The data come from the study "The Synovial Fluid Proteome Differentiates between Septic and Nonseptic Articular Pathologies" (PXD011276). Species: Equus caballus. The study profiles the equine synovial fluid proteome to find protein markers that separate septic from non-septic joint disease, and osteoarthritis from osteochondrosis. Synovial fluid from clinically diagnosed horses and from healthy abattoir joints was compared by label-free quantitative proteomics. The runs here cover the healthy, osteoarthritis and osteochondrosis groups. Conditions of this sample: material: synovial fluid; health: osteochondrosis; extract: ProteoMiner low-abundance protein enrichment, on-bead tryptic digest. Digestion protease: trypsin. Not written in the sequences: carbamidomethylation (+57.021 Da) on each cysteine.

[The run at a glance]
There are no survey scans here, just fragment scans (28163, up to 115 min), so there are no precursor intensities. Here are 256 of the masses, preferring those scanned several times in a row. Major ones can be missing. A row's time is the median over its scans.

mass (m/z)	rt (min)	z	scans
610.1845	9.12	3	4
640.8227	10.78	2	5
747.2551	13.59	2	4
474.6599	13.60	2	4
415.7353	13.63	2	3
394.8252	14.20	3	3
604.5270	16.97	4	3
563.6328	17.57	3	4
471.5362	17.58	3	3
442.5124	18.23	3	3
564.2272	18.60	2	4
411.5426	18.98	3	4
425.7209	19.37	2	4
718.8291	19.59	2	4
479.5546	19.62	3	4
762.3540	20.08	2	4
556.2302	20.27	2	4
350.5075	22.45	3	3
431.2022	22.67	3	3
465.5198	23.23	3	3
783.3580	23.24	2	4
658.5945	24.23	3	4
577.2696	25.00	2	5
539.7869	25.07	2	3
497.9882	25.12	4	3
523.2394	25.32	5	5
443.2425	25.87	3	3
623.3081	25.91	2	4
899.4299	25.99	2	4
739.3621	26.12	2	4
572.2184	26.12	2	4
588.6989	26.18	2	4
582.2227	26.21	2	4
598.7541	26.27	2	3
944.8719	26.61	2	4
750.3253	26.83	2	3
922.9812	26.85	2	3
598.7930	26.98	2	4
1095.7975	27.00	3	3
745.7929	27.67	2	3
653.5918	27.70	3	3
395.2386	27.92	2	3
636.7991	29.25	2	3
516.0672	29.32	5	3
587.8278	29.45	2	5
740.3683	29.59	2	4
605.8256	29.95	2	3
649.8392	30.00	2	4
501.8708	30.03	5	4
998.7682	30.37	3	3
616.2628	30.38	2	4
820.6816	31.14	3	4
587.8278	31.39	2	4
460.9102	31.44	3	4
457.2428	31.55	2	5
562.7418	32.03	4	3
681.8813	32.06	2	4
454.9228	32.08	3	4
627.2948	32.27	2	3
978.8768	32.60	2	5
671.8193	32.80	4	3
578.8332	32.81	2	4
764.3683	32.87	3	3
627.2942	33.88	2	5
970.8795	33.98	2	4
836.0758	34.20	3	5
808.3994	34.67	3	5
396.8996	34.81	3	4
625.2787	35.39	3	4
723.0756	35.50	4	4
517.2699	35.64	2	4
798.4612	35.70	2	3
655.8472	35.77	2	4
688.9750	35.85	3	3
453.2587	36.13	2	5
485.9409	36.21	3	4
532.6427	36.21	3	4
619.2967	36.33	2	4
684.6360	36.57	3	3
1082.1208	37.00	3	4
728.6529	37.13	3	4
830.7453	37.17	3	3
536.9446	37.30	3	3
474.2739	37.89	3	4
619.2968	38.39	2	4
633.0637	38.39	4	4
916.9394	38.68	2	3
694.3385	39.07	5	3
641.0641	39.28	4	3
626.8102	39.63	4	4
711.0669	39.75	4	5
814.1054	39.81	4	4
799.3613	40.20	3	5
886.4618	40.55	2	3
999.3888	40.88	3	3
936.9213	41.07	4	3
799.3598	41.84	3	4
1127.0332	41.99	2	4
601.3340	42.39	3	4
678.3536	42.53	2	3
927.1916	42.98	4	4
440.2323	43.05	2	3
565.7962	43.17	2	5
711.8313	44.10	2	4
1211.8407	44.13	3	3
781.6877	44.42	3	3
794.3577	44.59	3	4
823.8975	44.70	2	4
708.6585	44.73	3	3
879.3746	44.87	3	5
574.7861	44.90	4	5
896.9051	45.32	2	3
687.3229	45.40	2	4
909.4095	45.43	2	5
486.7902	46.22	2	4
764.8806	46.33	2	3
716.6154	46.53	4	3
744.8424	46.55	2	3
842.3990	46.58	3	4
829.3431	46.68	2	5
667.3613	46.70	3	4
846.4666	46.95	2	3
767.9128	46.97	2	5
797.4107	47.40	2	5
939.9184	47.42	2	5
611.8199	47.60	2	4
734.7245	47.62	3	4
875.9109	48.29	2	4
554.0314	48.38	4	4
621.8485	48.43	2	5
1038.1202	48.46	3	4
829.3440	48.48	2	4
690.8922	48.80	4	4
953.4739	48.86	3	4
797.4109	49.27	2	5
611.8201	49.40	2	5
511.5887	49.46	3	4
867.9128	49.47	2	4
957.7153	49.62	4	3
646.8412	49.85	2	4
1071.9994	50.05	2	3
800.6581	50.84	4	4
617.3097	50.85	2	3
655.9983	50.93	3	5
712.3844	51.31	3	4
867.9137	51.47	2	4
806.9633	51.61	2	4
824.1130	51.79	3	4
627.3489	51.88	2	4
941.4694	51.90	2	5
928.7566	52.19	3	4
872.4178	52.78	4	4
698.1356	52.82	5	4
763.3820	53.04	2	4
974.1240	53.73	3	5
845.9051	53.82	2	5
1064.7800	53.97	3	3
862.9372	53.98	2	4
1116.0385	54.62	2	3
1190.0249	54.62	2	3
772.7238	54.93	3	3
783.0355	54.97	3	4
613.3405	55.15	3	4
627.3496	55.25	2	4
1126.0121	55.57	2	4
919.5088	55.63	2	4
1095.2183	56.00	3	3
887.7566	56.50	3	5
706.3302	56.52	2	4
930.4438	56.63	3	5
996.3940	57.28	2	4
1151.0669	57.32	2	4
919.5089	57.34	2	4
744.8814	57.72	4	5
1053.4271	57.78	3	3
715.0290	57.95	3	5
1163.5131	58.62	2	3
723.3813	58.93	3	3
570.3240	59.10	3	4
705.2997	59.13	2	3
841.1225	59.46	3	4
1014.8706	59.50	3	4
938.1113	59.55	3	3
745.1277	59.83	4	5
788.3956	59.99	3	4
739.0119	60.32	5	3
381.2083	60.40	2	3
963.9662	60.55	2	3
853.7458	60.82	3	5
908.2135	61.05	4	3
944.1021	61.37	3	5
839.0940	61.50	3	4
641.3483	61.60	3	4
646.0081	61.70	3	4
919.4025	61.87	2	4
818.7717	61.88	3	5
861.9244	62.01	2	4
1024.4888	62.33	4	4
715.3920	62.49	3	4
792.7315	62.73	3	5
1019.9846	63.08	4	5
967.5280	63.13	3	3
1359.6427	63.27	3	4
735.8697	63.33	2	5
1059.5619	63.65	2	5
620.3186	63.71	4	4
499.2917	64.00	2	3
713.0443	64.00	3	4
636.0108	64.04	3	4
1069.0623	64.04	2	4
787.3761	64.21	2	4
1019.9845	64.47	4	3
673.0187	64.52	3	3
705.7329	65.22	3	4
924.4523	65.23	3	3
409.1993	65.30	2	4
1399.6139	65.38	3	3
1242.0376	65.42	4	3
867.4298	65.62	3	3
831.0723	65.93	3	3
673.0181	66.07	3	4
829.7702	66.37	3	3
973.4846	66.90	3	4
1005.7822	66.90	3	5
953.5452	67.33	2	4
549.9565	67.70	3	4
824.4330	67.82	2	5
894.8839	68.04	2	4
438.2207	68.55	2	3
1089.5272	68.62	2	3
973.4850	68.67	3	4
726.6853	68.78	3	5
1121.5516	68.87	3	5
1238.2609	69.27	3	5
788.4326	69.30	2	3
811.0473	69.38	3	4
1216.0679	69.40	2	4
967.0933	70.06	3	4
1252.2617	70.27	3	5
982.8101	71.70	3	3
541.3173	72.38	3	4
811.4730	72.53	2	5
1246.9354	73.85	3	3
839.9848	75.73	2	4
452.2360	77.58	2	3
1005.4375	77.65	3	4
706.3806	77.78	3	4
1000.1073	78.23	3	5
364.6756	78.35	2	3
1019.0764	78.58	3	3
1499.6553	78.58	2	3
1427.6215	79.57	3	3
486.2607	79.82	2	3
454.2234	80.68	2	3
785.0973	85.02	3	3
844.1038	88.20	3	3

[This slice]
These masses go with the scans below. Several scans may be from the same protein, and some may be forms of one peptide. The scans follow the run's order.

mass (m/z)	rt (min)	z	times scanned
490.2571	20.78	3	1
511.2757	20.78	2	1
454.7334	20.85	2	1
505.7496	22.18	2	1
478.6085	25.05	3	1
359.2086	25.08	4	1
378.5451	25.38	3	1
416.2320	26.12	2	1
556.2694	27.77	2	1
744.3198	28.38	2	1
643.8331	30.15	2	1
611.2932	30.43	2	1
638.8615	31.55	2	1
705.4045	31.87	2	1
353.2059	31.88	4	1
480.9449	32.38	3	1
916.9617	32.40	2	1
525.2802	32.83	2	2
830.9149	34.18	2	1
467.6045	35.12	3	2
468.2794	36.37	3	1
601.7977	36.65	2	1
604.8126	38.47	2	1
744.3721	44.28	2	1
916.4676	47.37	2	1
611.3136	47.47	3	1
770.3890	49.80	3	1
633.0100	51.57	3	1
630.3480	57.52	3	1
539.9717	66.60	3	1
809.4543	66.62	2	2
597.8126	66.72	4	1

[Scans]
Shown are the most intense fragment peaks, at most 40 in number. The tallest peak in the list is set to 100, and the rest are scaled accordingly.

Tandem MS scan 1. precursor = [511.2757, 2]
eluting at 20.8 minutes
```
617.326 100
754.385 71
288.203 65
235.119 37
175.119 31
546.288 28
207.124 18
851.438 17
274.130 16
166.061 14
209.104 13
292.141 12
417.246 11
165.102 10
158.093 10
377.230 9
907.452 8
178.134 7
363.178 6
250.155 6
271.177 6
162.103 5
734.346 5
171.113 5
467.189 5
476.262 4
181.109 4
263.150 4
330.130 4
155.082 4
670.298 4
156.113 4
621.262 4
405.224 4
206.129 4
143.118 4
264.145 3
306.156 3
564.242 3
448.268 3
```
Assigned peaks:
* 175.119 = y1 +R
* 288.203 = y2 +L
* 417.246 = y3 +E
* 546.288 = y4 +E
* 617.326 = y5 +A
* 754.385 = y6 +H
* 851.438 = y7 +P
* 171.113 = b2 +LG
* 405.224 = b4 +PH
* 476.262 = b5 +A
* 734.346 = b7 +EE
* 158.093 = y1-NH3
* 271.177 = y2-NH3
* 250.155 = b3-H2O
* 143.118 = a2
* 377.230 = a4
* 448.268 = a5
* 155.082 = internal-GP
* 181.109 = internal-HA-CO
* 207.124 = internal-PH-CO
* 209.104 = internal-HA
* 235.119 = internal-PH
* 292.141 = internal-GPH
* 306.156 = internal-PHA
* 330.130 = internal-AEE
* 363.178 = internal-GPHA
* 467.189 = internal-HAEE
* 564.242 = internal-PHAEE
Proposed sequence: LGPHAEELR
Estimated probability: 0.99
Lower-ranked matches: n/a
Protein: Apolipoprotein A-IV (APOA4, A0A5F5PEE6)

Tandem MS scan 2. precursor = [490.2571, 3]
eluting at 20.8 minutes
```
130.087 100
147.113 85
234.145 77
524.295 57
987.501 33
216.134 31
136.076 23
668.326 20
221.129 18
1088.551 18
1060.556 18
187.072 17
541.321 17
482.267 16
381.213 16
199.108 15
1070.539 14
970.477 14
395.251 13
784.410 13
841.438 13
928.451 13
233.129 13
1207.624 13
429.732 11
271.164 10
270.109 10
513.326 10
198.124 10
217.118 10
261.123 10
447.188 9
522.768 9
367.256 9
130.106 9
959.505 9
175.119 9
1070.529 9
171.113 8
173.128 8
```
Assigned peaks:
* 147.113 = y1 +K
* 234.145 = y2 +S
* 381.213 = y3 +F
* 482.267 = y4 +T
* 668.326 = y6 +GE
* 928.451 = y8 +PY
* 541.321 = b4
* 271.164 = b4^2
* 429.732 = b7^2 +PYG
* 987.501 = b8 +E
* 1088.551 = b9 +T
* 130.087 = y1-NH3
* 216.134 = y2-H2O
* 217.118 = y2-NH3
* 395.251 = b3-NH3
* 524.295 = b4-NH3
* 784.410 = b6-NH3
* 841.438 = b7-NH3
* 970.477 = b8-NH3
* 1070.539 = b9-H2O
* 513.326 = a4
* 959.505 = a8
* 1060.556 = a9
* 187.072 = internal-GE
* 233.129 = internal-PY-CO
* 261.123 = internal-PY
* 447.188 = internal-EPYG
* 136.076 = Y immonium
Proposed sequence: RRVEPYGETFSK
Estimated probability: 0.99
Lower-ranked matches: n/a
Protein: Apolipoprotein A-IV (APOA4, A0A5F5PEE6)

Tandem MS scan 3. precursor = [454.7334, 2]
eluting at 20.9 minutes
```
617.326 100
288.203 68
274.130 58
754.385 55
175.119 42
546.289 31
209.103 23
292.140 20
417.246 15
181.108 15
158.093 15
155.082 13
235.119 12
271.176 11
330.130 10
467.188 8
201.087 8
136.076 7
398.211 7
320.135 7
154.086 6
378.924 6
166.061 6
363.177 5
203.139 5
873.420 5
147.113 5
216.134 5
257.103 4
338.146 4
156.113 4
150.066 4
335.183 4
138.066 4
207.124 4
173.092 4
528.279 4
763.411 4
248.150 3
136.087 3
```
Relative to scan 1, this peptide measures about 113.08 Da lighter. The peaks in common include scan 1's y1, y2, y3, y4, y5 and y6. Moved by the same mass: that scan's b4 to 292.140 (b3 here), b5 to 363.177 (b4 here).
Assigned peaks:
* 175.119 = y1 +R
* 288.203 = y2 +L
* 417.246 = y3 +E
* 546.289 = y4 +E
* 617.326 = y5 +A
* 754.385 = y6 +H
* 155.082 = b2 +GP
* 292.140 = b3 +H
* 363.177 = b4 +A
* 158.093 = y1-NH3
* 271.176 = y2-NH3
* 528.279 = y4-H2O
* 274.130 = b3-H2O
* 335.183 = a4
* 173.092 = internal-AE-CO
* 181.108 = internal-HA-CO
* 201.087 = internal-AE
* 207.124 = internal-PH-CO
* 209.103 = internal-HA
* 235.119 = internal-PH
* 320.135 = internal-HAE-H2O
* 330.130 = internal-AEE
* 338.146 = internal-HAE
* 467.188 = internal-HAEE
Proposed sequence: GPHAEELR
Estimated probability: 0.99
Lower-ranked matches: n/a
Protein: Apolipoprotein A-IV (APOA4, A0A5F5PEE6)

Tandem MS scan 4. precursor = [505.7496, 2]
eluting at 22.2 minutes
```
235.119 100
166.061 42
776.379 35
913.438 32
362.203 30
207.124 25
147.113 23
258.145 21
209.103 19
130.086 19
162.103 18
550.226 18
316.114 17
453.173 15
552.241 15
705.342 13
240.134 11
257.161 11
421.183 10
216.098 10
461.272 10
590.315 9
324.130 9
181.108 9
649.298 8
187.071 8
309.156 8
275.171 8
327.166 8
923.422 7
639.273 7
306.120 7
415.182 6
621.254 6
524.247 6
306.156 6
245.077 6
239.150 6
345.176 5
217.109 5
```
Assigned peaks:
* 147.113 = y1 +K
* 275.171 = y2 +Q
* 362.203 = y3 +S
* 461.272 = y4 +V
* 590.315 = y5 +E
* 705.342 = y6 +D
* 776.379 = y7 +A
* 913.438 = y8 +H
* 235.119 = b2 +PH
* 306.156 = b3 +A
* 421.183 = b4 +D
* 550.226 = b5 +E
* 649.298 = b6 +V
* 130.086 = y1-NH3
* 257.161 = y2-H2O
* 258.145 = y2-NH3
* 345.176 = y3-NH3
* 217.109 = b2-H2O
* 207.124 = a2
* 181.108 = internal-HA-CO
* 187.071 = internal-AD
* 209.103 = internal-HA
* 216.098 = internal-SQ
* 245.077 = internal-DE
* 316.114 = internal-ADE
* 324.130 = internal-HAD
* 415.182 = internal-ADEV
* 453.173 = internal-HADE
Proposed sequence: PHADEVSQK
Estimated probability: 0.99
Lower-ranked matches: n/a
Protein: Apolipoprotein A-IV (APOA4, A0A5F5PEE6)

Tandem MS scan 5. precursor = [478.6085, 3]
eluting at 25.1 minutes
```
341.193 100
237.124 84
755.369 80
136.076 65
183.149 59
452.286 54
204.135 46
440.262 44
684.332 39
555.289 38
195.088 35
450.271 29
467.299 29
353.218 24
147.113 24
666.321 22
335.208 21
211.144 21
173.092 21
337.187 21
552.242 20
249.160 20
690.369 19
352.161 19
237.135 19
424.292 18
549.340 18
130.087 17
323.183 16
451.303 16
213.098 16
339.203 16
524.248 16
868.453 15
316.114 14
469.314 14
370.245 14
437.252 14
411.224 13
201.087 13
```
Assigned peaks:
* 147.113 = y1 +K
* 204.135 = y2 +G
* 341.193 = y3 +H
* 440.262 = y4 +V
* 555.289 = y5 +D
* 684.332 = y6 +E
* 755.369 = y7 +A
* 868.453 = y8 +L
* 370.245 = b3 +QKL
* 469.314 = b4 +V
* 130.087 = y1-NH3
* 323.183 = y3-H2O
* 666.321 = y6-H2O
* 353.218 = b3-NH3
* 451.303 = b4-H2O
* 452.286 = b4-NH3
* 549.340 = b5-NH3
* 173.092 = internal-AE-CO
* 183.149 = internal-PL-CO
* 195.088 = internal-HG
* 201.087 = internal-AE
* 211.144 = internal-PL
* 237.135 = internal-VH
* 316.114 = internal-AED
* 352.161 = internal-DVH
* 411.224 = internal-PLAE
Proposed sequence: QKLVPLAEDVHGK
Estimated probability: 0.99
Lower-ranked matches: n/a
Protein: Apolipoprotein A-IV (APOA4, A0A5F5PEE6)

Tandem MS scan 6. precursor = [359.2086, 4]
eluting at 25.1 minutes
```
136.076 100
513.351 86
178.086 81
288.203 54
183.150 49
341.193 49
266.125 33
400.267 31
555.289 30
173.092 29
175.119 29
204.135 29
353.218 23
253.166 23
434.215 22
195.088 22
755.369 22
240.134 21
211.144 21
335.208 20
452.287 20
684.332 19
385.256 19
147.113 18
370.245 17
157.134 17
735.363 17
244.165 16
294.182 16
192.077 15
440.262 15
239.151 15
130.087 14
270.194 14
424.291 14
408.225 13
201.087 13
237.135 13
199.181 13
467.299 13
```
The same neutral mass as scan 5, at another charge and at about the same time. Shared peaks include scan 5's b3, y1, y2, y3, y4, y5, y6 and y7.
Assigned peaks:
* 147.113 = y1 +K
* 204.135 = y2 +G
* 341.193 = y3 +H
* 440.262 = y4 +V
* 555.289 = y5 +D
* 684.332 = y6 +E
* 755.369 = y7 +A
* 370.245 = b3 +QKL
* 130.087 = y1-NH3
* 239.151 = b2-H2O
* 240.134 = b2-NH3
* 353.218 = b3-NH3
* 452.287 = b4-NH3
Proposed sequence: QKLVPLAEDVHGK
Estimated probability: 0.99
Lower-ranked matches: n/a
Protein: Apolipoprotein A-IV (APOA4, A0A5F5PEE6)

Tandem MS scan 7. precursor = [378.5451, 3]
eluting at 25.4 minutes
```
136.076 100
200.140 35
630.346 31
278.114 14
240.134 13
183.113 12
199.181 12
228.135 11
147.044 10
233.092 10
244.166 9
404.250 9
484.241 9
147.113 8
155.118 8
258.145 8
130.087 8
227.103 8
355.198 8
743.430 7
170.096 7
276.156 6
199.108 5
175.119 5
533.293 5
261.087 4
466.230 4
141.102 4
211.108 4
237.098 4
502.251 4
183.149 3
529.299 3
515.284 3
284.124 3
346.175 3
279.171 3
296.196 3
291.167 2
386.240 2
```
Assigned peaks:
* 147.113 = y1 +K
* 276.156 = y2 +E
* 404.250 = y3 +K
* 533.293 = y4 +E
* 630.346 = y5 +P
* 743.430 = y6 +L
* 278.114 = b2 +YN
* 130.087 = y1-NH3
* 258.145 = y2-H2O
* 386.240 = y3-H2O
* 515.284 = y4-H2O
* 261.087 = b2-NH3
* 199.108 = internal-PE-CO
* 200.140 = internal-NI-CO
* 227.103 = internal-PE
* 228.135 = internal-NI
* 355.198 = internal-PEK
* 484.241 = internal-PEKE
* 136.076 = Y immonium
Proposed sequence: YNILPEKEK
Estimated probability: 0.99
Lower-ranked matches: n/a
Protein: Alpha-2-macroglobulin (A2M, F6RI47)

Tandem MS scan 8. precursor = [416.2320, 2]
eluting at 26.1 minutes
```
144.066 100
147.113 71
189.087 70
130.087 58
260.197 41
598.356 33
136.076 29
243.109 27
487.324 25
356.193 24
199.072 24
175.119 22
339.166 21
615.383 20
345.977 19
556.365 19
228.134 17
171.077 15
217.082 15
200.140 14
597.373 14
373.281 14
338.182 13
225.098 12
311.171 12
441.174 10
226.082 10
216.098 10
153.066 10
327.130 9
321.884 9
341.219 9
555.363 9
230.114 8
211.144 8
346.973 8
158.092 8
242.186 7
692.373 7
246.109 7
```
Assigned peaks:
* 147.113 = y1 +K
* 260.197 = y2 +L
* 373.281 = y3 +L
* 487.324 = y4 +N
* 615.383 = y5 +Q
* 217.082 = b2 +DT
* 130.087 = y1-NH3
* 242.186 = y2-H2O
* 598.356 = y5-NH3
* 199.072 = b2-H2O
* 327.130 = b3-H2O
* 441.174 = b4-H2O
* 189.087 = a2
* 200.140 = internal-NL-CO
* 228.134 = internal-NL
* 230.114 = internal-TQ
* 243.109 = internal-QN
* 341.219 = internal-NLL
* 356.193 = internal-QNL
Proposed sequence: DTQNLLK
Estimated probability: 0.99
Lower-ranked matches: n/a
Protein: Alpha-2-macroglobulin (A2M, F6RI47)

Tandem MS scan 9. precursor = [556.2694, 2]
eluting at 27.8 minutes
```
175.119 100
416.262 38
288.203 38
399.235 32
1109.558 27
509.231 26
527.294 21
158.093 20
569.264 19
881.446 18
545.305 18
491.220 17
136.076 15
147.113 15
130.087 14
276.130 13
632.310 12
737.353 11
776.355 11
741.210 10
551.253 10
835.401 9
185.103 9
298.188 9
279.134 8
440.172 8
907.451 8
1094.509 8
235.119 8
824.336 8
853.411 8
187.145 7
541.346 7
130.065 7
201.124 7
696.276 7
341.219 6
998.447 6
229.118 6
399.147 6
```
Assigned peaks:
* 175.119 = y1 +R
* 288.203 = y2 +L
* 416.262 = y3 +Q
* 545.305 = y4 +E
* 998.447 = y8
* 696.276 = b6
* 824.336 = b7 +Q
* 158.093 = y1-NH3
* 399.235 = y3-NH3
* 527.294 = y4-H2O
* 491.220 = y8-NH3^2
* 201.124 = internal-VE-CO
* 229.118 = internal-VE
Proposed sequence: IDQSVEQLR plus an aluminium ion in place of three protons (+23.958 Da), site not determined
Estimated probability: 0.90
Lower-ranked matches: n/a
Protein: Apolipoprotein A-IV (APOA4, A0A5F5PEE6)

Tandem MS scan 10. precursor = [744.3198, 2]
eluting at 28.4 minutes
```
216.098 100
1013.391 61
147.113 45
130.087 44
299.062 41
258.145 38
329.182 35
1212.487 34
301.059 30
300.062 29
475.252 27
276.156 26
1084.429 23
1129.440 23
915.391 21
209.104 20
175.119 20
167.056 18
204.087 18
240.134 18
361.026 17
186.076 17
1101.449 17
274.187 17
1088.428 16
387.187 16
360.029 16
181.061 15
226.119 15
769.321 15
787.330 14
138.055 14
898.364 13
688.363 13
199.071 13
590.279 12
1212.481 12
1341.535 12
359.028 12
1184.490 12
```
Assigned peaks:
* 147.113 = y1 +K
* 276.156 = y2 +E
* 475.252 = y4 +AQ
* 590.279 = y5 +D
* 1088.428 = y9
* 216.098 = b2 +SQ
* 329.182 = b3 +L
* 898.364 = b8
* 1013.391 = b9 +D
* 1084.429 = b10 +A
* 1212.487 = b11 +Q
* 1341.535 = b12 +E
* 130.087 = y1-NH3
* 258.145 = y2-H2O
* 387.187 = y3-NH3
* 199.071 = b2-NH3
* 1184.490 = a11
Proposed sequence: SQLAPYAEDAQEK plus a calcium ion in place of two protons (+37.947 Da), site not determined
Estimated probability: 0.90
Lower-ranked matches: n/a
Protein: Apolipoprotein A-IV (APOA4, A0A5F5PEE6)

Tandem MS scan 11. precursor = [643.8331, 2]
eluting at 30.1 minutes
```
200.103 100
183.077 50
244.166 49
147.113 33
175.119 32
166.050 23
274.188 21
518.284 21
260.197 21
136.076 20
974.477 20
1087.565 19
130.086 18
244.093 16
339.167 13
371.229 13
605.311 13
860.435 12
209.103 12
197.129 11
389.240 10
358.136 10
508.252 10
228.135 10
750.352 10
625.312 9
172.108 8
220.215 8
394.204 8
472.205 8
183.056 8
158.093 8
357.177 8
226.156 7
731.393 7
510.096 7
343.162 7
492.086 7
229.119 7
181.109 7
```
Assigned peaks:
* 147.113 = y1 +K
* 260.197 = y2 +L
* 389.240 = y3 +E
* 518.284 = y4 +E
* 731.393 = y6 +NV
* 860.435 = y7 +Q[Deamidated]
* 974.477 = y8 +N
* 1087.565 = y9 +I
* 200.103 = b2 +AQ
* 130.086 = y1-NH3
* 371.229 = y3-H2O
* 183.077 = b2-NH3
* 172.108 = a2
* 228.135 = internal-IN
* 229.119 = internal-VE
* 244.093 = internal-NQ[Deamidated]
* 343.162 = internal-Q[Deamidated]NV
* 357.177 = internal-INQ[Deamidated]
* 358.136 = internal-NQ[Deamidated]N
* 472.205 = internal-Q[Deamidated]NVE
Proposed sequence: AQINQ[Deamidated]NVEELK
Estimated probability: 0.90
Lower-ranked matches: AQIN[Deamidated]QNVEELK (0.05)
The doubt is over which residue is modified.
Protein: Apolipoprotein A-IV (APOA4, A0A5F5PEE6)

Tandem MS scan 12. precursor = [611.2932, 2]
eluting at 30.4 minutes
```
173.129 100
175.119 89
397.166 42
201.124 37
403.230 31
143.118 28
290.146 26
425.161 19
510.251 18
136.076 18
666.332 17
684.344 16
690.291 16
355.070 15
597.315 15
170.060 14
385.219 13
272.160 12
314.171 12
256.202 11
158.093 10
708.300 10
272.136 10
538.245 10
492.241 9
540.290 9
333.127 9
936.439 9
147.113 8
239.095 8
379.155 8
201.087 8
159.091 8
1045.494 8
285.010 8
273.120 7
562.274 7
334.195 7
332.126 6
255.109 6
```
Assigned peaks:
* 175.119 = y1 +R
* 290.146 = y2 +D
* 403.230 = y3 +L
* 540.290 = y4 +H
* 597.315 = y5 +G
* 684.344 = y6 +S
* 201.124 = b2 +SL
* 272.160 = b3 +A
* 425.161 = b4 +E[Cation:Al]
* 538.245 = b5 +L
* 158.093 = y1-NH3
* 272.136 = y2-H2O
* 273.120 = y2-NH3
* 385.219 = y3-H2O
* 666.332 = y6-H2O
* 173.129 = a2
* 397.166 = a4
* 510.251 = a5
Proposed sequence: SLAELSGHLDR, carrying an aluminium ion in place of three protons (+23.958 Da) at an undetermined site
Estimated probability: 0.90
Lower-ranked matches: n/a
Protein: Apolipoprotein A-IV (APOA4, A0A5F5PEE6)

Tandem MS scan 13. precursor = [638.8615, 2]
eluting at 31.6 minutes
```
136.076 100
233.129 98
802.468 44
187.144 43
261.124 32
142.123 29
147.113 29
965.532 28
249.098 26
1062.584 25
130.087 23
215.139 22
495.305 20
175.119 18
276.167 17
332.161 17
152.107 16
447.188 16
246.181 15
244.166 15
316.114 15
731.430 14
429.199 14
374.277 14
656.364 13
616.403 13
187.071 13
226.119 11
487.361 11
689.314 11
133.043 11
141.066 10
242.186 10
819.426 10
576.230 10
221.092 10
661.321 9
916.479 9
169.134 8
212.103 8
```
Assigned peaks:
* 147.113 = y1 +K
* 246.181 = y2 +V
* 374.277 = y3 +K
* 487.361 = y4 +L
* 616.403 = y5 +E
* 731.430 = y6 +D
* 802.468 = y7 +A
* 965.532 = y8 +Y
* 1062.584 = y9 +P
* 215.139 = b2 +LT
* 661.321 = b6
* 130.087 = y1-NH3
* 187.144 = a2
* 187.071 = internal-AD
* 233.129 = internal-PY-CO
* 242.186 = internal-LK
* 261.124 = internal-PY
* 316.114 = internal-ADE
* 332.161 = internal-PYA
* 429.199 = internal-ADEL
* 447.188 = internal-PYAD
* 576.230 = internal-PYADE
* 689.314 = internal-PYADEL
* 136.076 = Y immonium
Proposed sequence: LTPYADELKVK
Estimated probability: 0.99
Lower-ranked matches: n/a
Protein: Apolipoprotein A-IV (APOA4, A0A5F5PEE6)

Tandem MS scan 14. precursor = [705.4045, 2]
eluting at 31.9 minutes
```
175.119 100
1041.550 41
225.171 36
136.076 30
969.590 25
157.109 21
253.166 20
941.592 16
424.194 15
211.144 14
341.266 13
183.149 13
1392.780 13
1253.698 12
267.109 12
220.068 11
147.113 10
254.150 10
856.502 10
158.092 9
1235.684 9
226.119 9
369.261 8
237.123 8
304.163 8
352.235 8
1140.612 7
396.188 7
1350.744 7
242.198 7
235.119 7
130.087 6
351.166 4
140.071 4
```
Assigned peaks:
* 175.119 = y1 +R
* 304.163 = y2 +E
* 1041.550 = y9
* 1140.612 = y10 +V
* 1253.698 = y11 +L
* 369.261 = b3 +RLV
* 856.502 = b8
* 969.590 = b9 +L
* 1235.684 = b11 +HE
* 157.109 = y1-H2O
* 158.092 = y1-NH3
* 424.194 = y3-NH3
* 253.166 = b2-NH3
* 352.235 = b3-NH3
* 242.198 = a2
* 341.266 = a3
* 941.592 = a9
* 267.109 = internal-HE
Proposed sequence: RLVPFATALHER
Estimated probability: 0.99
Lower-ranked matches: n/a
Protein: Apolipoprotein A-IV (APOA4, A0A5F5PEE6)

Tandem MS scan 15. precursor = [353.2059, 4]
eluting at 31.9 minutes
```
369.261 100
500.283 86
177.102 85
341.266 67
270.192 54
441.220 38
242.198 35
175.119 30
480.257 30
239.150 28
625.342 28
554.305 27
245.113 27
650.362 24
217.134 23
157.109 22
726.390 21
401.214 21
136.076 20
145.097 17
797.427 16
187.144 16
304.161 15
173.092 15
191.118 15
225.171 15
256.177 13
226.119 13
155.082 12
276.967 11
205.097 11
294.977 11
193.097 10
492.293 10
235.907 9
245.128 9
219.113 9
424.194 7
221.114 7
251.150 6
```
Same neutral mass as scan 14, at another charge and at about the same time. Shared peaks include scan 14's b3, y1 and y2.
Assigned peaks:
* 175.119 = y1 +R
* 304.161 = y2 +E
* 441.220 = y3 +H
* 221.114 = y3^2
* 554.305 = y4 +L
* 625.342 = y5 +A
* 726.390 = y6 +T
* 797.427 = y7 +A
* 270.192 = b2 +RL
* 369.261 = b3 +V
* 157.109 = y1-H2O
* 424.194 = y3-NH3
* 242.198 = a2
* 341.266 = a3
* 145.097 = internal-AT-CO
* 155.082 = internal-AT-H2O
* 173.092 = internal-AT
* 191.118 = internal-FA-CO
* 217.134 = internal-PF-CO
* 219.113 = internal-FA
* 245.128 = internal-PF
* 251.150 = internal-LH
Proposed sequence: RLVPFATALHER
Estimated probability: 0.99
Lower-ranked matches: n/a
Protein: Apolipoprotein A-IV (APOA4, A0A5F5PEE6)

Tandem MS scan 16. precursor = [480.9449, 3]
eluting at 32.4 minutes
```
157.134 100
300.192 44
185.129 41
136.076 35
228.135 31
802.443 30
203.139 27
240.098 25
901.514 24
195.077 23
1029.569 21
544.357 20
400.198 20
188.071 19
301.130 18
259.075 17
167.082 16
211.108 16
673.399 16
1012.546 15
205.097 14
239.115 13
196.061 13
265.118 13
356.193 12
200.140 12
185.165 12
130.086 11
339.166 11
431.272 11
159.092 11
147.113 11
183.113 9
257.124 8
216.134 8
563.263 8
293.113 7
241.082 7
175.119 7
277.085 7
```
Assigned peaks:
* 147.113 = y1 +K
* 431.272 = y3 +RQ
* 544.357 = y4 +L
* 673.399 = y5 +E
* 802.443 = y6 +E
* 901.514 = y7 +V
* 1029.569 = y8 +Q
* 185.129 = b2 +AL
* 130.086 = y1-NH3
* 1012.546 = y8-NH3
* 157.134 = a2
* 356.193 = internal-VQQ
Proposed sequence: ALVQQVEELRQK
Estimated probability: 0.99
Lower-ranked matches: n/a
Protein: Apolipoprotein A-IV (APOA4, A0A5F5PEE6)

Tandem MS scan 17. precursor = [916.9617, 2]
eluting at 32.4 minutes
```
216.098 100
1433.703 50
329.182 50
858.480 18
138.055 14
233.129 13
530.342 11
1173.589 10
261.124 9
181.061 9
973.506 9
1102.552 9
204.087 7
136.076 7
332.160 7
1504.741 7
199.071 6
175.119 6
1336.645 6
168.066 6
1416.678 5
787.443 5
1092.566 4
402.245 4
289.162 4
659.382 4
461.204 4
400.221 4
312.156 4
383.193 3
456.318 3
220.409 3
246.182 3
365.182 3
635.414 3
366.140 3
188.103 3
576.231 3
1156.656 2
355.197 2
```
Relative to scan 10, the neutral mass is about 345.28 Da heavier. Shared peaks include scan 10's b2 and b3. Shifted by that mass: scan 10's y9 to 1433.703 (y12 here).
Assigned peaks:
* 175.119 = y1 +R
* 289.162 = y2 +N
* 402.245 = y3 +L
* 530.342 = y4 +K
* 659.382 = y5 +E
* 787.443 = y6 +Q
* 858.480 = y7 +A
* 973.506 = y8 +D
* 1102.552 = y9 +E
* 1173.589 = y10 +A
* 1336.645 = y11 +Y
* 1433.703 = y12 +P
* 1504.741 = y13 +A
* 216.098 = b2 +SQ
* 329.182 = b3 +L
* 400.221 = b4 +A
* 1416.678 = y12-NH3
* 199.071 = b2-NH3
* 312.156 = b3-NH3
* 383.193 = b4-NH3
* 188.103 = a2
* 233.129 = internal-PY-CO
* 261.124 = internal-PY
* 332.160 = internal-APY
* 461.204 = internal-PYAE
* 576.231 = internal-PYAED
* 136.076 = Y immonium
Proposed sequence: SQLAPYAEDAQEKLNR
Estimated probability: 0.99
Lower-ranked matches: n/a
Protein: Apolipoprotein A-IV (APOA4, A0A5F5PEE6)

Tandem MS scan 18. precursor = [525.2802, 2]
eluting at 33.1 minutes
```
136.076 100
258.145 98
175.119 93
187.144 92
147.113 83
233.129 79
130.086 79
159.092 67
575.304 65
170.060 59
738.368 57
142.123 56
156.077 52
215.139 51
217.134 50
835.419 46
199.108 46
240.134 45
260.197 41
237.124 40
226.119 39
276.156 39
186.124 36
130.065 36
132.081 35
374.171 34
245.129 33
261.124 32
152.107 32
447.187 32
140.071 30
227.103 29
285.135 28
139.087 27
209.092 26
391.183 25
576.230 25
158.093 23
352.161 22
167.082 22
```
Against scan 13, this peptide measures about 227.16 Da lighter. Shared peaks include scan 13's b2 and y1. Moved by the same mass: that scan's y4 to 260.197 (y2 here), y7 to 575.304 (y5 here), y8 to 738.368 (y6 here), y9 to 835.419 (y7 here).
Assigned peaks:
* 147.113 = y1 +K
* 260.197 = y2 +L
* 575.304 = y5 +ADE
* 738.368 = y6 +Y
* 835.419 = y7 +P
* 215.139 = b2 +LT
* 130.086 = y1-NH3
* 187.144 = a2
* 447.187 = internal-PYAD
* 576.230 = internal-PYADE
* 136.076 = Y immonium
Proposed sequence: LTPYADELK
Estimated probability: 0.99
Lower-ranked matches: n/a
Protein: Apolipoprotein A-IV (APOA4, A0A5F5PEE6)

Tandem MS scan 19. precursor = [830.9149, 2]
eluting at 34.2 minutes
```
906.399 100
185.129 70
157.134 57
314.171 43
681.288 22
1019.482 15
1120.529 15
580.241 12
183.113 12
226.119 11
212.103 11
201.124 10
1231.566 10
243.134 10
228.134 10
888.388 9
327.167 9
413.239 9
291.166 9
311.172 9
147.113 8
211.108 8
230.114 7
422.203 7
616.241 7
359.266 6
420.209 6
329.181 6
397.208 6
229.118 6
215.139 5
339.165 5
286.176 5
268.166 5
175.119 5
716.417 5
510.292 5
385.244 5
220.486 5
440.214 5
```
Assigned peaks:
* 147.113 = y1 +K
* 291.166 = y3 +GS
* 420.209 = y4 +E
* 580.241 = y5 +C
* 681.288 = y6 +T
* 906.399 = y8 +PQ
* 1019.482 = y9 +L
* 1120.529 = y10 +T
* 185.129 = b2 +AL
* 314.171 = b3 +E
* 413.239 = b4 +V
* 888.388 = y8-H2O
* 1231.566 = y11-NH3
* 157.134 = a2
* 286.176 = a3
* 385.244 = a4
* 201.124 = internal-EV-CO
* 211.108 = internal-EV-H2O
* 212.103 = internal-QT-H2O
* 215.139 = internal-TL
* 226.119 = internal-PQ
* 228.134 = internal-VQ
* 229.118 = internal-EV
* 230.114 = internal-QT
* 243.134 = internal-LE
* 311.172 = internal-VQT-H2O
* 327.167 = internal-PQT
* 329.181 = internal-VQT
* 616.241 = internal-PQTCE
Proposed sequence: ALEVQTLPQTCEGSK
Estimated probability: 0.99
Lower-ranked matches: n/a
Protein: Alpha-2-macroglobulin (A2M, F6RI47)

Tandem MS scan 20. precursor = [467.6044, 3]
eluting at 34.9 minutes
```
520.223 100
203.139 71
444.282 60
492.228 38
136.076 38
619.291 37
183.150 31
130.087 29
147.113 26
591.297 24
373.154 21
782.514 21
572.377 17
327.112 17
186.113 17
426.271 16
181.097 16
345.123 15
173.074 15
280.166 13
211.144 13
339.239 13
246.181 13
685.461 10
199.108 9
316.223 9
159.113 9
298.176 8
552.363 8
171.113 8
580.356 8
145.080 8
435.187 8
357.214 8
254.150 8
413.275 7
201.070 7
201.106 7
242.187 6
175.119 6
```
Assigned peaks:
* 147.113 = y1 +K
* 246.181 = y2 +V
* 444.282 = y4 +PT
* 572.377 = y5 +K
* 685.461 = y6 +L
* 782.514 = y7 +P
* 373.154 = b4
* 520.223 = b5 +F
* 619.291 = b6 +V
* 130.087 = y1-NH3
* 426.271 = y4-H2O
* 492.228 = a5
* 591.297 = a6
* 171.113 = internal-PT-CO
* 181.097 = internal-PT-H2O
* 183.150 = internal-PL-CO
* 199.108 = internal-PT
* 211.144 = internal-PL
* 242.187 = internal-LK
* 280.166 = internal-PTV-H2O
* 298.176 = internal-PTV
* 339.239 = internal-PLK
Proposed sequence: M[Oxidation]VS[Dehydrated]GFVPLKPTVK
Estimated probability: 0.80
Lower-ranked matches: another sequence or form (0.20)
Protein: Alpha-2-macroglobulin (A2M, F6RI47), if the peptide is right

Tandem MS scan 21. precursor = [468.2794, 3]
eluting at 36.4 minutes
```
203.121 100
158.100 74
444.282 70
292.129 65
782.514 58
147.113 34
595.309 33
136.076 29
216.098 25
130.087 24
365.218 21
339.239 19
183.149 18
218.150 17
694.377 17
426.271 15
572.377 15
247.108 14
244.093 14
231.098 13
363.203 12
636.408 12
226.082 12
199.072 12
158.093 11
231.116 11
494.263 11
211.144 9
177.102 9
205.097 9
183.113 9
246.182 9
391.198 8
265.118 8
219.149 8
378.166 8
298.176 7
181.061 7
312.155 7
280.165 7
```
Assigned peaks:
* 147.113 = y1 +K
* 246.182 = y2 +V
* 444.282 = y4 +PT
* 572.377 = y5 +K
* 782.514 = y7 +PL
* 231.116 = b2 +MV
* 130.087 = y1-NH3
* 426.271 = y4-H2O
* 203.121 = a2
* 280.165 = internal-PTV-H2O
* 292.129 = internal-SGF
* 298.176 = internal-PTV
* 339.239 = internal-PLK
* 391.198 = internal-VSGF
* 636.408 = internal-PLKPTV
Proposed sequence: MVSGFVPLKPTVK
Estimated probability: 0.90
Lower-ranked matches: n/a
Protein: Alpha-2-macroglobulin (A2M, F6RI47)

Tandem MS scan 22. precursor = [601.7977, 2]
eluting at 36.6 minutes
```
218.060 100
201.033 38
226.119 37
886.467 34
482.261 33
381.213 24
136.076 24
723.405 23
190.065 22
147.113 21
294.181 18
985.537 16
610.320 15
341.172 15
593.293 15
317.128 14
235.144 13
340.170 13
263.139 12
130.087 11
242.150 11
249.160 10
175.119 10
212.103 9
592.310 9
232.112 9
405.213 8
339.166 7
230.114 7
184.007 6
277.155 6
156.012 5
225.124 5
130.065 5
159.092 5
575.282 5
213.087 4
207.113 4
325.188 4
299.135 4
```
Assigned peaks:
* 147.113 = y1 +K
* 294.181 = y2 +F
* 381.213 = y3 +S
* 482.261 = y4 +T
* 610.320 = y5 +Q
* 723.405 = y6 +L
* 886.467 = y7 +Y
* 985.537 = y8 +V
* 218.060 = b2 +GC
* 317.128 = b3 +V
* 130.087 = y1-NH3
* 277.155 = y2-NH3
* 592.310 = y5-H2O
* 190.065 = a2
* 212.103 = internal-QT-H2O
* 230.114 = internal-QT
* 235.144 = internal-VY-CO
* 242.150 = internal-LQ
* 263.139 = internal-VY
* 405.213 = internal-YLQ
* 136.076 = Y immonium
Proposed sequence: GCVYLQTSFK
Estimated probability: 0.99
Lower-ranked matches: n/a
Protein: Alpha-2-macroglobulin (A2M, F6RI47)

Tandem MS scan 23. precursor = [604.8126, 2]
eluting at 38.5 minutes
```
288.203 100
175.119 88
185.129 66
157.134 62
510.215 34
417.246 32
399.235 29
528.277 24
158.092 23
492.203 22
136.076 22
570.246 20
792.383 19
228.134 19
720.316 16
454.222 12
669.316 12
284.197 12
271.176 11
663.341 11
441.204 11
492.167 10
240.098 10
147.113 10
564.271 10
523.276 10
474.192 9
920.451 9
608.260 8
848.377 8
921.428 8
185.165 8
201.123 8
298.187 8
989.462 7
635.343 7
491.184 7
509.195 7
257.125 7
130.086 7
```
Against scan 16, the neutral mass is about 232.20 Da lighter. The peaks in common include scan 16's b2. Shifted by that mass: scan 16's y6 to 570.246 (y4 here), y7 to 669.316 (y5 here).
Assigned peaks:
* 175.119 = y1 +R
* 288.203 = y2 +L
* 417.246 = y3 +E
* 570.246 = y4 +E[Cation:Al]
* 669.316 = y5 +V
* 185.129 = b2 +AL
* 284.197 = b3 +V
* 792.383 = b7
* 921.428 = b8 +E
* 158.092 = y1-NH3
* 271.176 = y2-NH3
* 399.235 = y3-H2O
* 157.134 = a2
* 228.134 = internal-VQ
* 257.125 = internal-QQ
* 509.195 = internal-QQVE[Cation:Al]
Proposed sequence: ALVQQVEELR, carrying an aluminium ion in place of three protons (+23.958 Da) at an undetermined site
Estimated probability: 0.90
Lower-ranked matches: n/a
Protein: Apolipoprotein A-IV (APOA4, A0A5F5PEE6)

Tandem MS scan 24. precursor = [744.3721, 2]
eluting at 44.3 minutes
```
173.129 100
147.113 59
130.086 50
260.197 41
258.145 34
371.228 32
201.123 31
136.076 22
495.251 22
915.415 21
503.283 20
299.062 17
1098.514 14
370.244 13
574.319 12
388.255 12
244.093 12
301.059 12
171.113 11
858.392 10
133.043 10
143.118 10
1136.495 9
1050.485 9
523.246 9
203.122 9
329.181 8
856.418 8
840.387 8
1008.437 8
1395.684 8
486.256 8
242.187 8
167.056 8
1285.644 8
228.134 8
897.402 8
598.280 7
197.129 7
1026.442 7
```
Assigned peaks:
* 147.113 = y1 +K
* 260.197 = y2 +L
* 388.255 = y3 +Q
* 598.280 = y5 +AD[Cation:Al]
* 858.392 = y7 +PY
* 201.123 = b2 +SL
* 258.145 = b3 +G
* 329.181 = b4 +A
* 130.086 = y1-NH3
* 242.187 = y2-H2O
* 370.244 = y3-H2O
* 371.228 = y3-NH3
* 840.387 = y7-H2O
* 173.129 = a2
* 143.118 = internal-LG-CO
* 171.113 = internal-LG
* 136.076 = Y immonium
Proposed sequence: SLGASLTPYADQLK + an aluminium ion in place of three protons (+23.958 Da) (site open)
Estimated probability: 0.90
Lower-ranked matches: n/a
Protein: Apolipoprotein A-IV (APOA4, A0A5F5PEE6)

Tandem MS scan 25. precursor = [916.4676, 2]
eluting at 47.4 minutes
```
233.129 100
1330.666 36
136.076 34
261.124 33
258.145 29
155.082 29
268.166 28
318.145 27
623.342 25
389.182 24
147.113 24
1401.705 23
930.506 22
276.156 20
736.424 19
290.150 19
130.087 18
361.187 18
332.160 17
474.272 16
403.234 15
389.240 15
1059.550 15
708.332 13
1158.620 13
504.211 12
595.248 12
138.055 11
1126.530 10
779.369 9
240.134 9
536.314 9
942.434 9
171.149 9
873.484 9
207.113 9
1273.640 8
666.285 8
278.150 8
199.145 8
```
Assigned peaks:
* 147.113 = y1 +K
* 276.156 = y2 +E
* 389.240 = y3 +L
* 536.314 = y4 +F
* 623.342 = y5 +S
* 736.424 = y6 +L
* 873.484 = y7 +H
* 930.506 = y8 +G
* 1059.550 = y9 +E
* 1158.620 = y10 +V
* 1273.640 = y11 +D
* 1330.666 = y12 +G
* 1401.705 = y13 +A
* 268.166 = b3 +LGP
* 130.087 = y1-NH3
* 258.145 = y2-H2O
* 155.082 = internal-GP
* 233.129 = internal-PY-CO
* 261.124 = internal-PY
* 318.145 = internal-GPY
* 332.160 = internal-PYA
* 389.182 = internal-GPYA
* 504.211 = internal-PYAGD
* 136.076 = Y immonium
Proposed sequence: LGPYAGDVEGHLSFLEK
Estimated probability: 0.99
Lower-ranked matches: n/a
Protein: Apolipoprotein A-IV (APOA4, A0A5F5PEE6)

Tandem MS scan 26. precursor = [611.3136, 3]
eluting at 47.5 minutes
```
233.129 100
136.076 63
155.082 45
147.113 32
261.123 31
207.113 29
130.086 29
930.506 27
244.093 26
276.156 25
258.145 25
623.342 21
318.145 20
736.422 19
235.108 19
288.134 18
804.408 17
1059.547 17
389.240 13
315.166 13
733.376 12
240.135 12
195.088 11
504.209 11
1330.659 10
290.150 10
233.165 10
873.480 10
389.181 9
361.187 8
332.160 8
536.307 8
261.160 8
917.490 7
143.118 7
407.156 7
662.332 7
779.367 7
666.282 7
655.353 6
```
Same neutral mass as scan 25, in a different charge state and at about the same time. Recurring here: scan 25's y3, y4, y5, y6, y7, y8, y9 and y12.
Assigned peaks:
* 147.113 = y1 +K
* 276.156 = y2 +E
* 389.240 = y3 +L
* 536.307 = y4 +F
* 623.342 = y5 +S
* 736.422 = y6 +L
* 873.480 = y7 +H
* 930.506 = y8 +G
* 1059.547 = y9 +E
* 1330.659 = y12 +GDV
* 130.086 = y1-NH3
* 258.145 = y2-H2O
* 143.118 = a2
* 155.082 = internal-GP
* 195.088 = internal-GH
* 207.113 = internal-YA-CO
* 233.129 = internal-PY-CO
* 233.165 = internal-FL-CO
* 235.108 = internal-YA
* 244.093 = internal-AGD
* 261.123 = internal-PY
* 261.160 = internal-FL
* 318.145 = internal-GPY
* 332.160 = internal-PYA
* 389.181 = internal-GPYA
* 407.156 = internal-YAGD
* 504.209 = internal-PYAGD
* 136.076 = Y immonium
Proposed sequence: LGPYAGDVEGHLSFLEK
Estimated probability: 0.99
Lower-ranked matches: n/a
Protein: Apolipoprotein A-IV (APOA4, A0A5F5PEE6)
Probably mixed in: ASFLAAIDEASK [z=2] - y6 662.332, y7 733.376, y8 804.408, y9 917.490

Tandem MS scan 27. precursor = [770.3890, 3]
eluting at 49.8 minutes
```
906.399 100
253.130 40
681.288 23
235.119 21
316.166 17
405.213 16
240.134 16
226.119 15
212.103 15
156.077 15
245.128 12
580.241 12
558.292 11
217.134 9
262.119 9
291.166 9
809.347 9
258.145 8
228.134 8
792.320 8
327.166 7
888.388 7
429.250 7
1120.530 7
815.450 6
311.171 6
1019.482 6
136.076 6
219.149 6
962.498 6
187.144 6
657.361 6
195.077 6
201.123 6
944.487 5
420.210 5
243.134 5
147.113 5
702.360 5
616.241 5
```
Relative to scan 19, this peptide measures about 648.33 Da heavier. Recurring here: scan 19's y1, y3, y4, y5, y6, y8, y9 and y10. Moved by the same mass: scan 19's b3 to 962.498 (b8 here).
Assigned peaks:
* 147.113 = y1 +K
* 291.166 = y3 +GS
* 420.210 = y4 +E
* 580.241 = y5 +C
* 681.288 = y6 +T
* 809.347 = y7 +Q
* 906.399 = y8 +P
* 1019.482 = y9 +L
* 1120.530 = y10 +T
* 258.145 = b2 +EK
* 405.213 = b3 +F
* 962.498 = b8
* 792.320 = y7-NH3
* 888.388 = y8-H2O
* 240.134 = b2-H2O
* 316.166 = b5-H2O^2
* 702.360 = b6-H2O
* 815.450 = b7-H2O
* 944.487 = b8-H2O
* 217.134 = internal-FP-CO
* 226.119 = internal-PQ
* 228.134 = internal-VQ
* 243.134 = internal-LE
* 245.128 = internal-FP
* 327.166 = internal-PQT
* 429.250 = internal-PFAL
* 558.292 = internal-PFALE
* 616.241 = internal-PQTCE
* 657.361 = internal-PFALEV
Proposed sequence: EKFPFALEVQTLPQTCEGSK
Estimated probability: 0.99
Lower-ranked matches: n/a
Protein: Alpha-2-macroglobulin (A2M, F6RI47)

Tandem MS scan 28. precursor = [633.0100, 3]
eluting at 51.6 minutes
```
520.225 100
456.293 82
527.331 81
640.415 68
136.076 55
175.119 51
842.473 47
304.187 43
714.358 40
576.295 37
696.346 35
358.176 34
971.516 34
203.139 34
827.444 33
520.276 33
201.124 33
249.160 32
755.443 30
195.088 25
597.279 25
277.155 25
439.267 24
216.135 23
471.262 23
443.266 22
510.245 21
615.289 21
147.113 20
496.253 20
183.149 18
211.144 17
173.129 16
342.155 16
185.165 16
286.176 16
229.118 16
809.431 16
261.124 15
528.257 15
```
Assigned peaks:
* 175.119 = y1 +R
* 456.293 = y4 +PIA
* 527.331 = y5 +A
* 640.415 = y6 +I
* 755.443 = y7 +D
* 842.473 = y8 +S
* 971.516 = y9 +E
* 195.088 = b2 +GH
* 342.155 = b3 +F
* 528.257 = b5 +SV
* 615.289 = b6 +S
* 714.358 = b7 +V
* 827.444 = b8 +L
* 439.267 = y4-NH3
* 510.245 = b5-H2O
* 597.279 = b6-H2O
* 696.346 = b7-H2O
* 809.431 = b8-H2O
* 183.149 = internal-PI-CO
* 201.124 = internal-VE-CO
* 211.144 = internal-PI
* 229.118 = internal-VE
* 286.176 = internal-VSV
Proposed sequence: GHFSVSVLVESDIAPIAR
Estimated probability: 0.99
Lower-ranked matches: n/a
Protein: Alpha-2-macroglobulin (A2M, F6RI47)

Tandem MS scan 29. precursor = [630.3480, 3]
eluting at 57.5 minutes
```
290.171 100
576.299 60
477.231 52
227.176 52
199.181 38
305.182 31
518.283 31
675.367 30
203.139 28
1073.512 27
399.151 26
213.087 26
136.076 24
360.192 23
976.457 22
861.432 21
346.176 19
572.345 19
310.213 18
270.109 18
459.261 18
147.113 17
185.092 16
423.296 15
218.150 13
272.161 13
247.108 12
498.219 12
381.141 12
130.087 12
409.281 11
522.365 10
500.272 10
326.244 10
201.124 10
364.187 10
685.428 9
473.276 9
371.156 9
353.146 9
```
Assigned peaks:
* 147.113 = y1 +K
* 218.150 = y2 +A
* 305.182 = y3 +S
* 477.231 = y5 +GD
* 576.299 = y6 +V
* 675.367 = y7 +V
* 861.432 = y9 +GE
* 976.457 = y10 +D
* 1073.512 = y11 +P
* 227.176 = b2 +LL
* 326.244 = b3 +V
* 130.087 = y1-NH3
* 201.124 = y2-NH3
* 572.345 = b5-H2O
* 685.428 = b6-H2O
* 199.181 = a2
* 185.092 = internal-PD-CO
* 213.087 = internal-PD
* 270.109 = internal-PDG
* 346.176 = internal-VYT-H2O
* 364.187 = internal-VYT
* 399.151 = internal-PDGE
* 498.219 = internal-PDGEV
* 136.076 = Y immonium
Proposed sequence: LLVYTILPDGEVVGDSAK
Estimated probability: 0.99
Lower-ranked matches: n/a
Protein: Alpha-2-macroglobulin (A2M, F6RI47)

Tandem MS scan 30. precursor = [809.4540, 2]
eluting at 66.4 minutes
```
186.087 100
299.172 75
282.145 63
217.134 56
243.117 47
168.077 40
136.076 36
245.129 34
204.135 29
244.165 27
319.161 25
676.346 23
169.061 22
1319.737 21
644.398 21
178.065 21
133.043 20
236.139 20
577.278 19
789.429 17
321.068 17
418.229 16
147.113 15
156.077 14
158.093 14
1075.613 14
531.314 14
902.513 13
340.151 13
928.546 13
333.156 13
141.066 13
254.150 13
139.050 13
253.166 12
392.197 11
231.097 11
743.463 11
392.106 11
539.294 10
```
Assigned peaks:
* 147.113 = y1 +K
* 204.135 = y2 +G
* 319.161 = y3 +D
* 418.229 = y4 +V
* 531.314 = y5 +L
* 644.398 = y6 +L
* 743.463 = y7 +V
* 928.546 = y9 +GQ
* 1075.613 = y10 +F
* 1319.737 = y12 +PF
* 186.087 = b2 +QG
* 299.172 = b3 +I
* 168.077 = b2-H2O
* 169.061 = b2-NH3
* 282.145 = b3-NH3
* 158.093 = a2
* 217.134 = internal-PF-CO
* 245.129 = internal-PF
* 333.156 = internal-FGQ
* 392.197 = internal-PFF
* 577.278 = internal-PFFGQ
* 676.346 = internal-PFFGQV
Proposed sequence: QGIPFFGQVLLVDGK
Estimated probability: 0.99
Lower-ranked matches: n/a
Protein: Alpha-2-macroglobulin (A2M, F6RI47)

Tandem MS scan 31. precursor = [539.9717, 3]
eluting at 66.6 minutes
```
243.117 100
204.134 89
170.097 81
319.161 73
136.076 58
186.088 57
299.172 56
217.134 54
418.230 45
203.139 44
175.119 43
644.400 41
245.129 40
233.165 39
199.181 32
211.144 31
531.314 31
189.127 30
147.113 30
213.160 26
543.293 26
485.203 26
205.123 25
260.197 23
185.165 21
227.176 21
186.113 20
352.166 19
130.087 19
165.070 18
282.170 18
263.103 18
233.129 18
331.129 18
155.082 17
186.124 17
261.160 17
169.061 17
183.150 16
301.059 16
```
Same neutral mass as scan 30, at another charge and at about the same time. Shared peaks include that scan's b2, b3, y1, y2, y3, y4, y5 and y6.
Assigned peaks:
* 147.113 = y1 +K
* 204.134 = y2 +G
* 319.161 = y3 +D
* 418.230 = y4 +V
* 531.314 = y5 +L
* 644.400 = y6 +L
* 186.088 = b2 +QG
* 299.172 = b3 +I
* 543.293 = b5 +PF
* 130.087 = y1-NH3
* 186.124 = y2-H2O
* 169.061 = b2-NH3
* 352.166 = internal-FFG
Proposed sequence: QGIPFFGQVLLVDGK
Estimated probability: 0.98
Lower-ranked matches: n/a
Protein: Alpha-2-macroglobulin (A2M, F6RI47)

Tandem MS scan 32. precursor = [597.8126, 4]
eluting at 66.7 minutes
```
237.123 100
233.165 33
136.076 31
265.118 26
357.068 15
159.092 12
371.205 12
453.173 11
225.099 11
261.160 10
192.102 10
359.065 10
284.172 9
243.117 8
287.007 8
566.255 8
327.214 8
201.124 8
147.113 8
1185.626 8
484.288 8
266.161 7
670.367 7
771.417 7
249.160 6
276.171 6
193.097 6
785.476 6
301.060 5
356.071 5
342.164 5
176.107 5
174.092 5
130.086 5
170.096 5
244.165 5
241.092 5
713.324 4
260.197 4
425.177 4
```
Assigned peaks:
* 147.113 = y1 +K
* 284.172 = y2 +H
* 371.205 = y3 +S
* 484.288 = y4 +L
* 670.367 = y5 +W
* 771.417 = y6 +T
* 1185.626 = y10
* 265.118 = b2 +TY
* 130.086 = y1-NH3
* 266.161 = y2-H2O
* 237.123 = a2
* 201.124 = internal-LS
* 225.099 = internal-SH
* 233.165 = internal-IF-CO
* 261.160 = internal-IF
* 453.173 = internal-DEAH
* 136.076 = Y immonium
* 159.092 = W immonium
Proposed sequence: TYIFIDEAHITEALTWLSHK
Estimated probability: 0.90
Lower-ranked matches: n/a
Protein: Alpha-2-macroglobulin (A2M, F6RI47)

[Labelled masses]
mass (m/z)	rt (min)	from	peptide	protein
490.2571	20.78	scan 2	RRVEPYGETFSK	APOA4
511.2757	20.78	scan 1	LGPHAEELR	APOA4
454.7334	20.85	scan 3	GPHAEELR	APOA4
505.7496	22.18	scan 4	PHADEVSQK	APOA4
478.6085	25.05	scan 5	QKLVPLAEDVHGK	APOA4
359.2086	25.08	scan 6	QKLVPLAEDVHGK	APOA4
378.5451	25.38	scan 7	YNILPEKEK	A2M
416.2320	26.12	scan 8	DTQNLLK	A2M
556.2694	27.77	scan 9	IDQSVEQLR with an aluminium ion in place of three protons (+23.958 Da) (unlocalised)	APOA4
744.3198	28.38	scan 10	SQLAPYAEDAQEK with a calcium ion in place of two protons (+37.947 Da); the site is not settled	APOA4
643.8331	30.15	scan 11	AQINQ[Deamidated]NVEELK (site uncertain)	APOA4
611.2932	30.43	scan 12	SLAELSGHLDR plus an aluminium ion in place of three protons (+23.958 Da), site not determined	APOA4
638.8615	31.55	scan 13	LTPYADELKVK	APOA4
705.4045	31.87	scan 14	RLVPFATALHER	APOA4
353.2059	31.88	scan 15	RLVPFATALHER	APOA4
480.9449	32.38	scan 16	ALVQQVEELRQK	APOA4
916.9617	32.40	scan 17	SQLAPYAEDAQEKLNR	APOA4
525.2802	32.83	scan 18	LTPYADELK	APOA4
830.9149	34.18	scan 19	ALEVQTLPQTCEGSK	A2M
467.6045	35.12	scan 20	M[Oxidation]VS[Dehydrated]GFVPLKPTVK (uncertain)	A2M, if the peptide is right
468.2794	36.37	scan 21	MVSGFVPLKPTVK	A2M
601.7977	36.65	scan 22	GCVYLQTSFK	A2M
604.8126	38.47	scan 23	ALVQQVEELR + an aluminium ion in place of three protons (+23.958 Da) (site open)	APOA4
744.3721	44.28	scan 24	SLGASLTPYADQLK with an aluminium ion in place of three protons (+23.958 Da); the site is not settled	APOA4
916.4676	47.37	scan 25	LGPYAGDVEGHLSFLEK	APOA4
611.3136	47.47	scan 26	LGPYAGDVEGHLSFLEK	APOA4
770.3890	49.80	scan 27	EKFPFALEVQTLPQTCEGSK	A2M
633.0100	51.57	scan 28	GHFSVSVLVESDIAPIAR	A2M
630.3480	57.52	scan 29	LLVYTILPDGEVVGDSAK	A2M
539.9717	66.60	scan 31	QGIPFFGQVLLVDGK	A2M
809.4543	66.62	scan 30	QGIPFFGQVLLVDGK	A2M
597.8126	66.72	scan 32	TYIFIDEAHITEALTWLSHK	A2M

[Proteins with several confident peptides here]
- Scans 1, 2, 3, 4, 5, 6, 9, 10, 11, 12, 13, 14, 15, 16, 17, 18, 23, 24, 25 and 26: 17 peptides of Apolipoprotein A-IV (APOA4, A0A5F5PEE6). These scans cover residues 79-90, 115-123, 135-143, 174-198, 201-236, 265-277, 288-298 and 305-345 of its 381 residues.
- Scans 7, 8, 19, 21, 22, 27, 28, 29, 30, 31 and 32: 10 peptides of Alpha-2-macroglobulin (A2M, F6RI47). These scans cover residues 361-375, 522-557, 964-970, 1057-1076, 1322-1358 and 1387-1399 of its 1476 residues. Scan 20 may belong here too.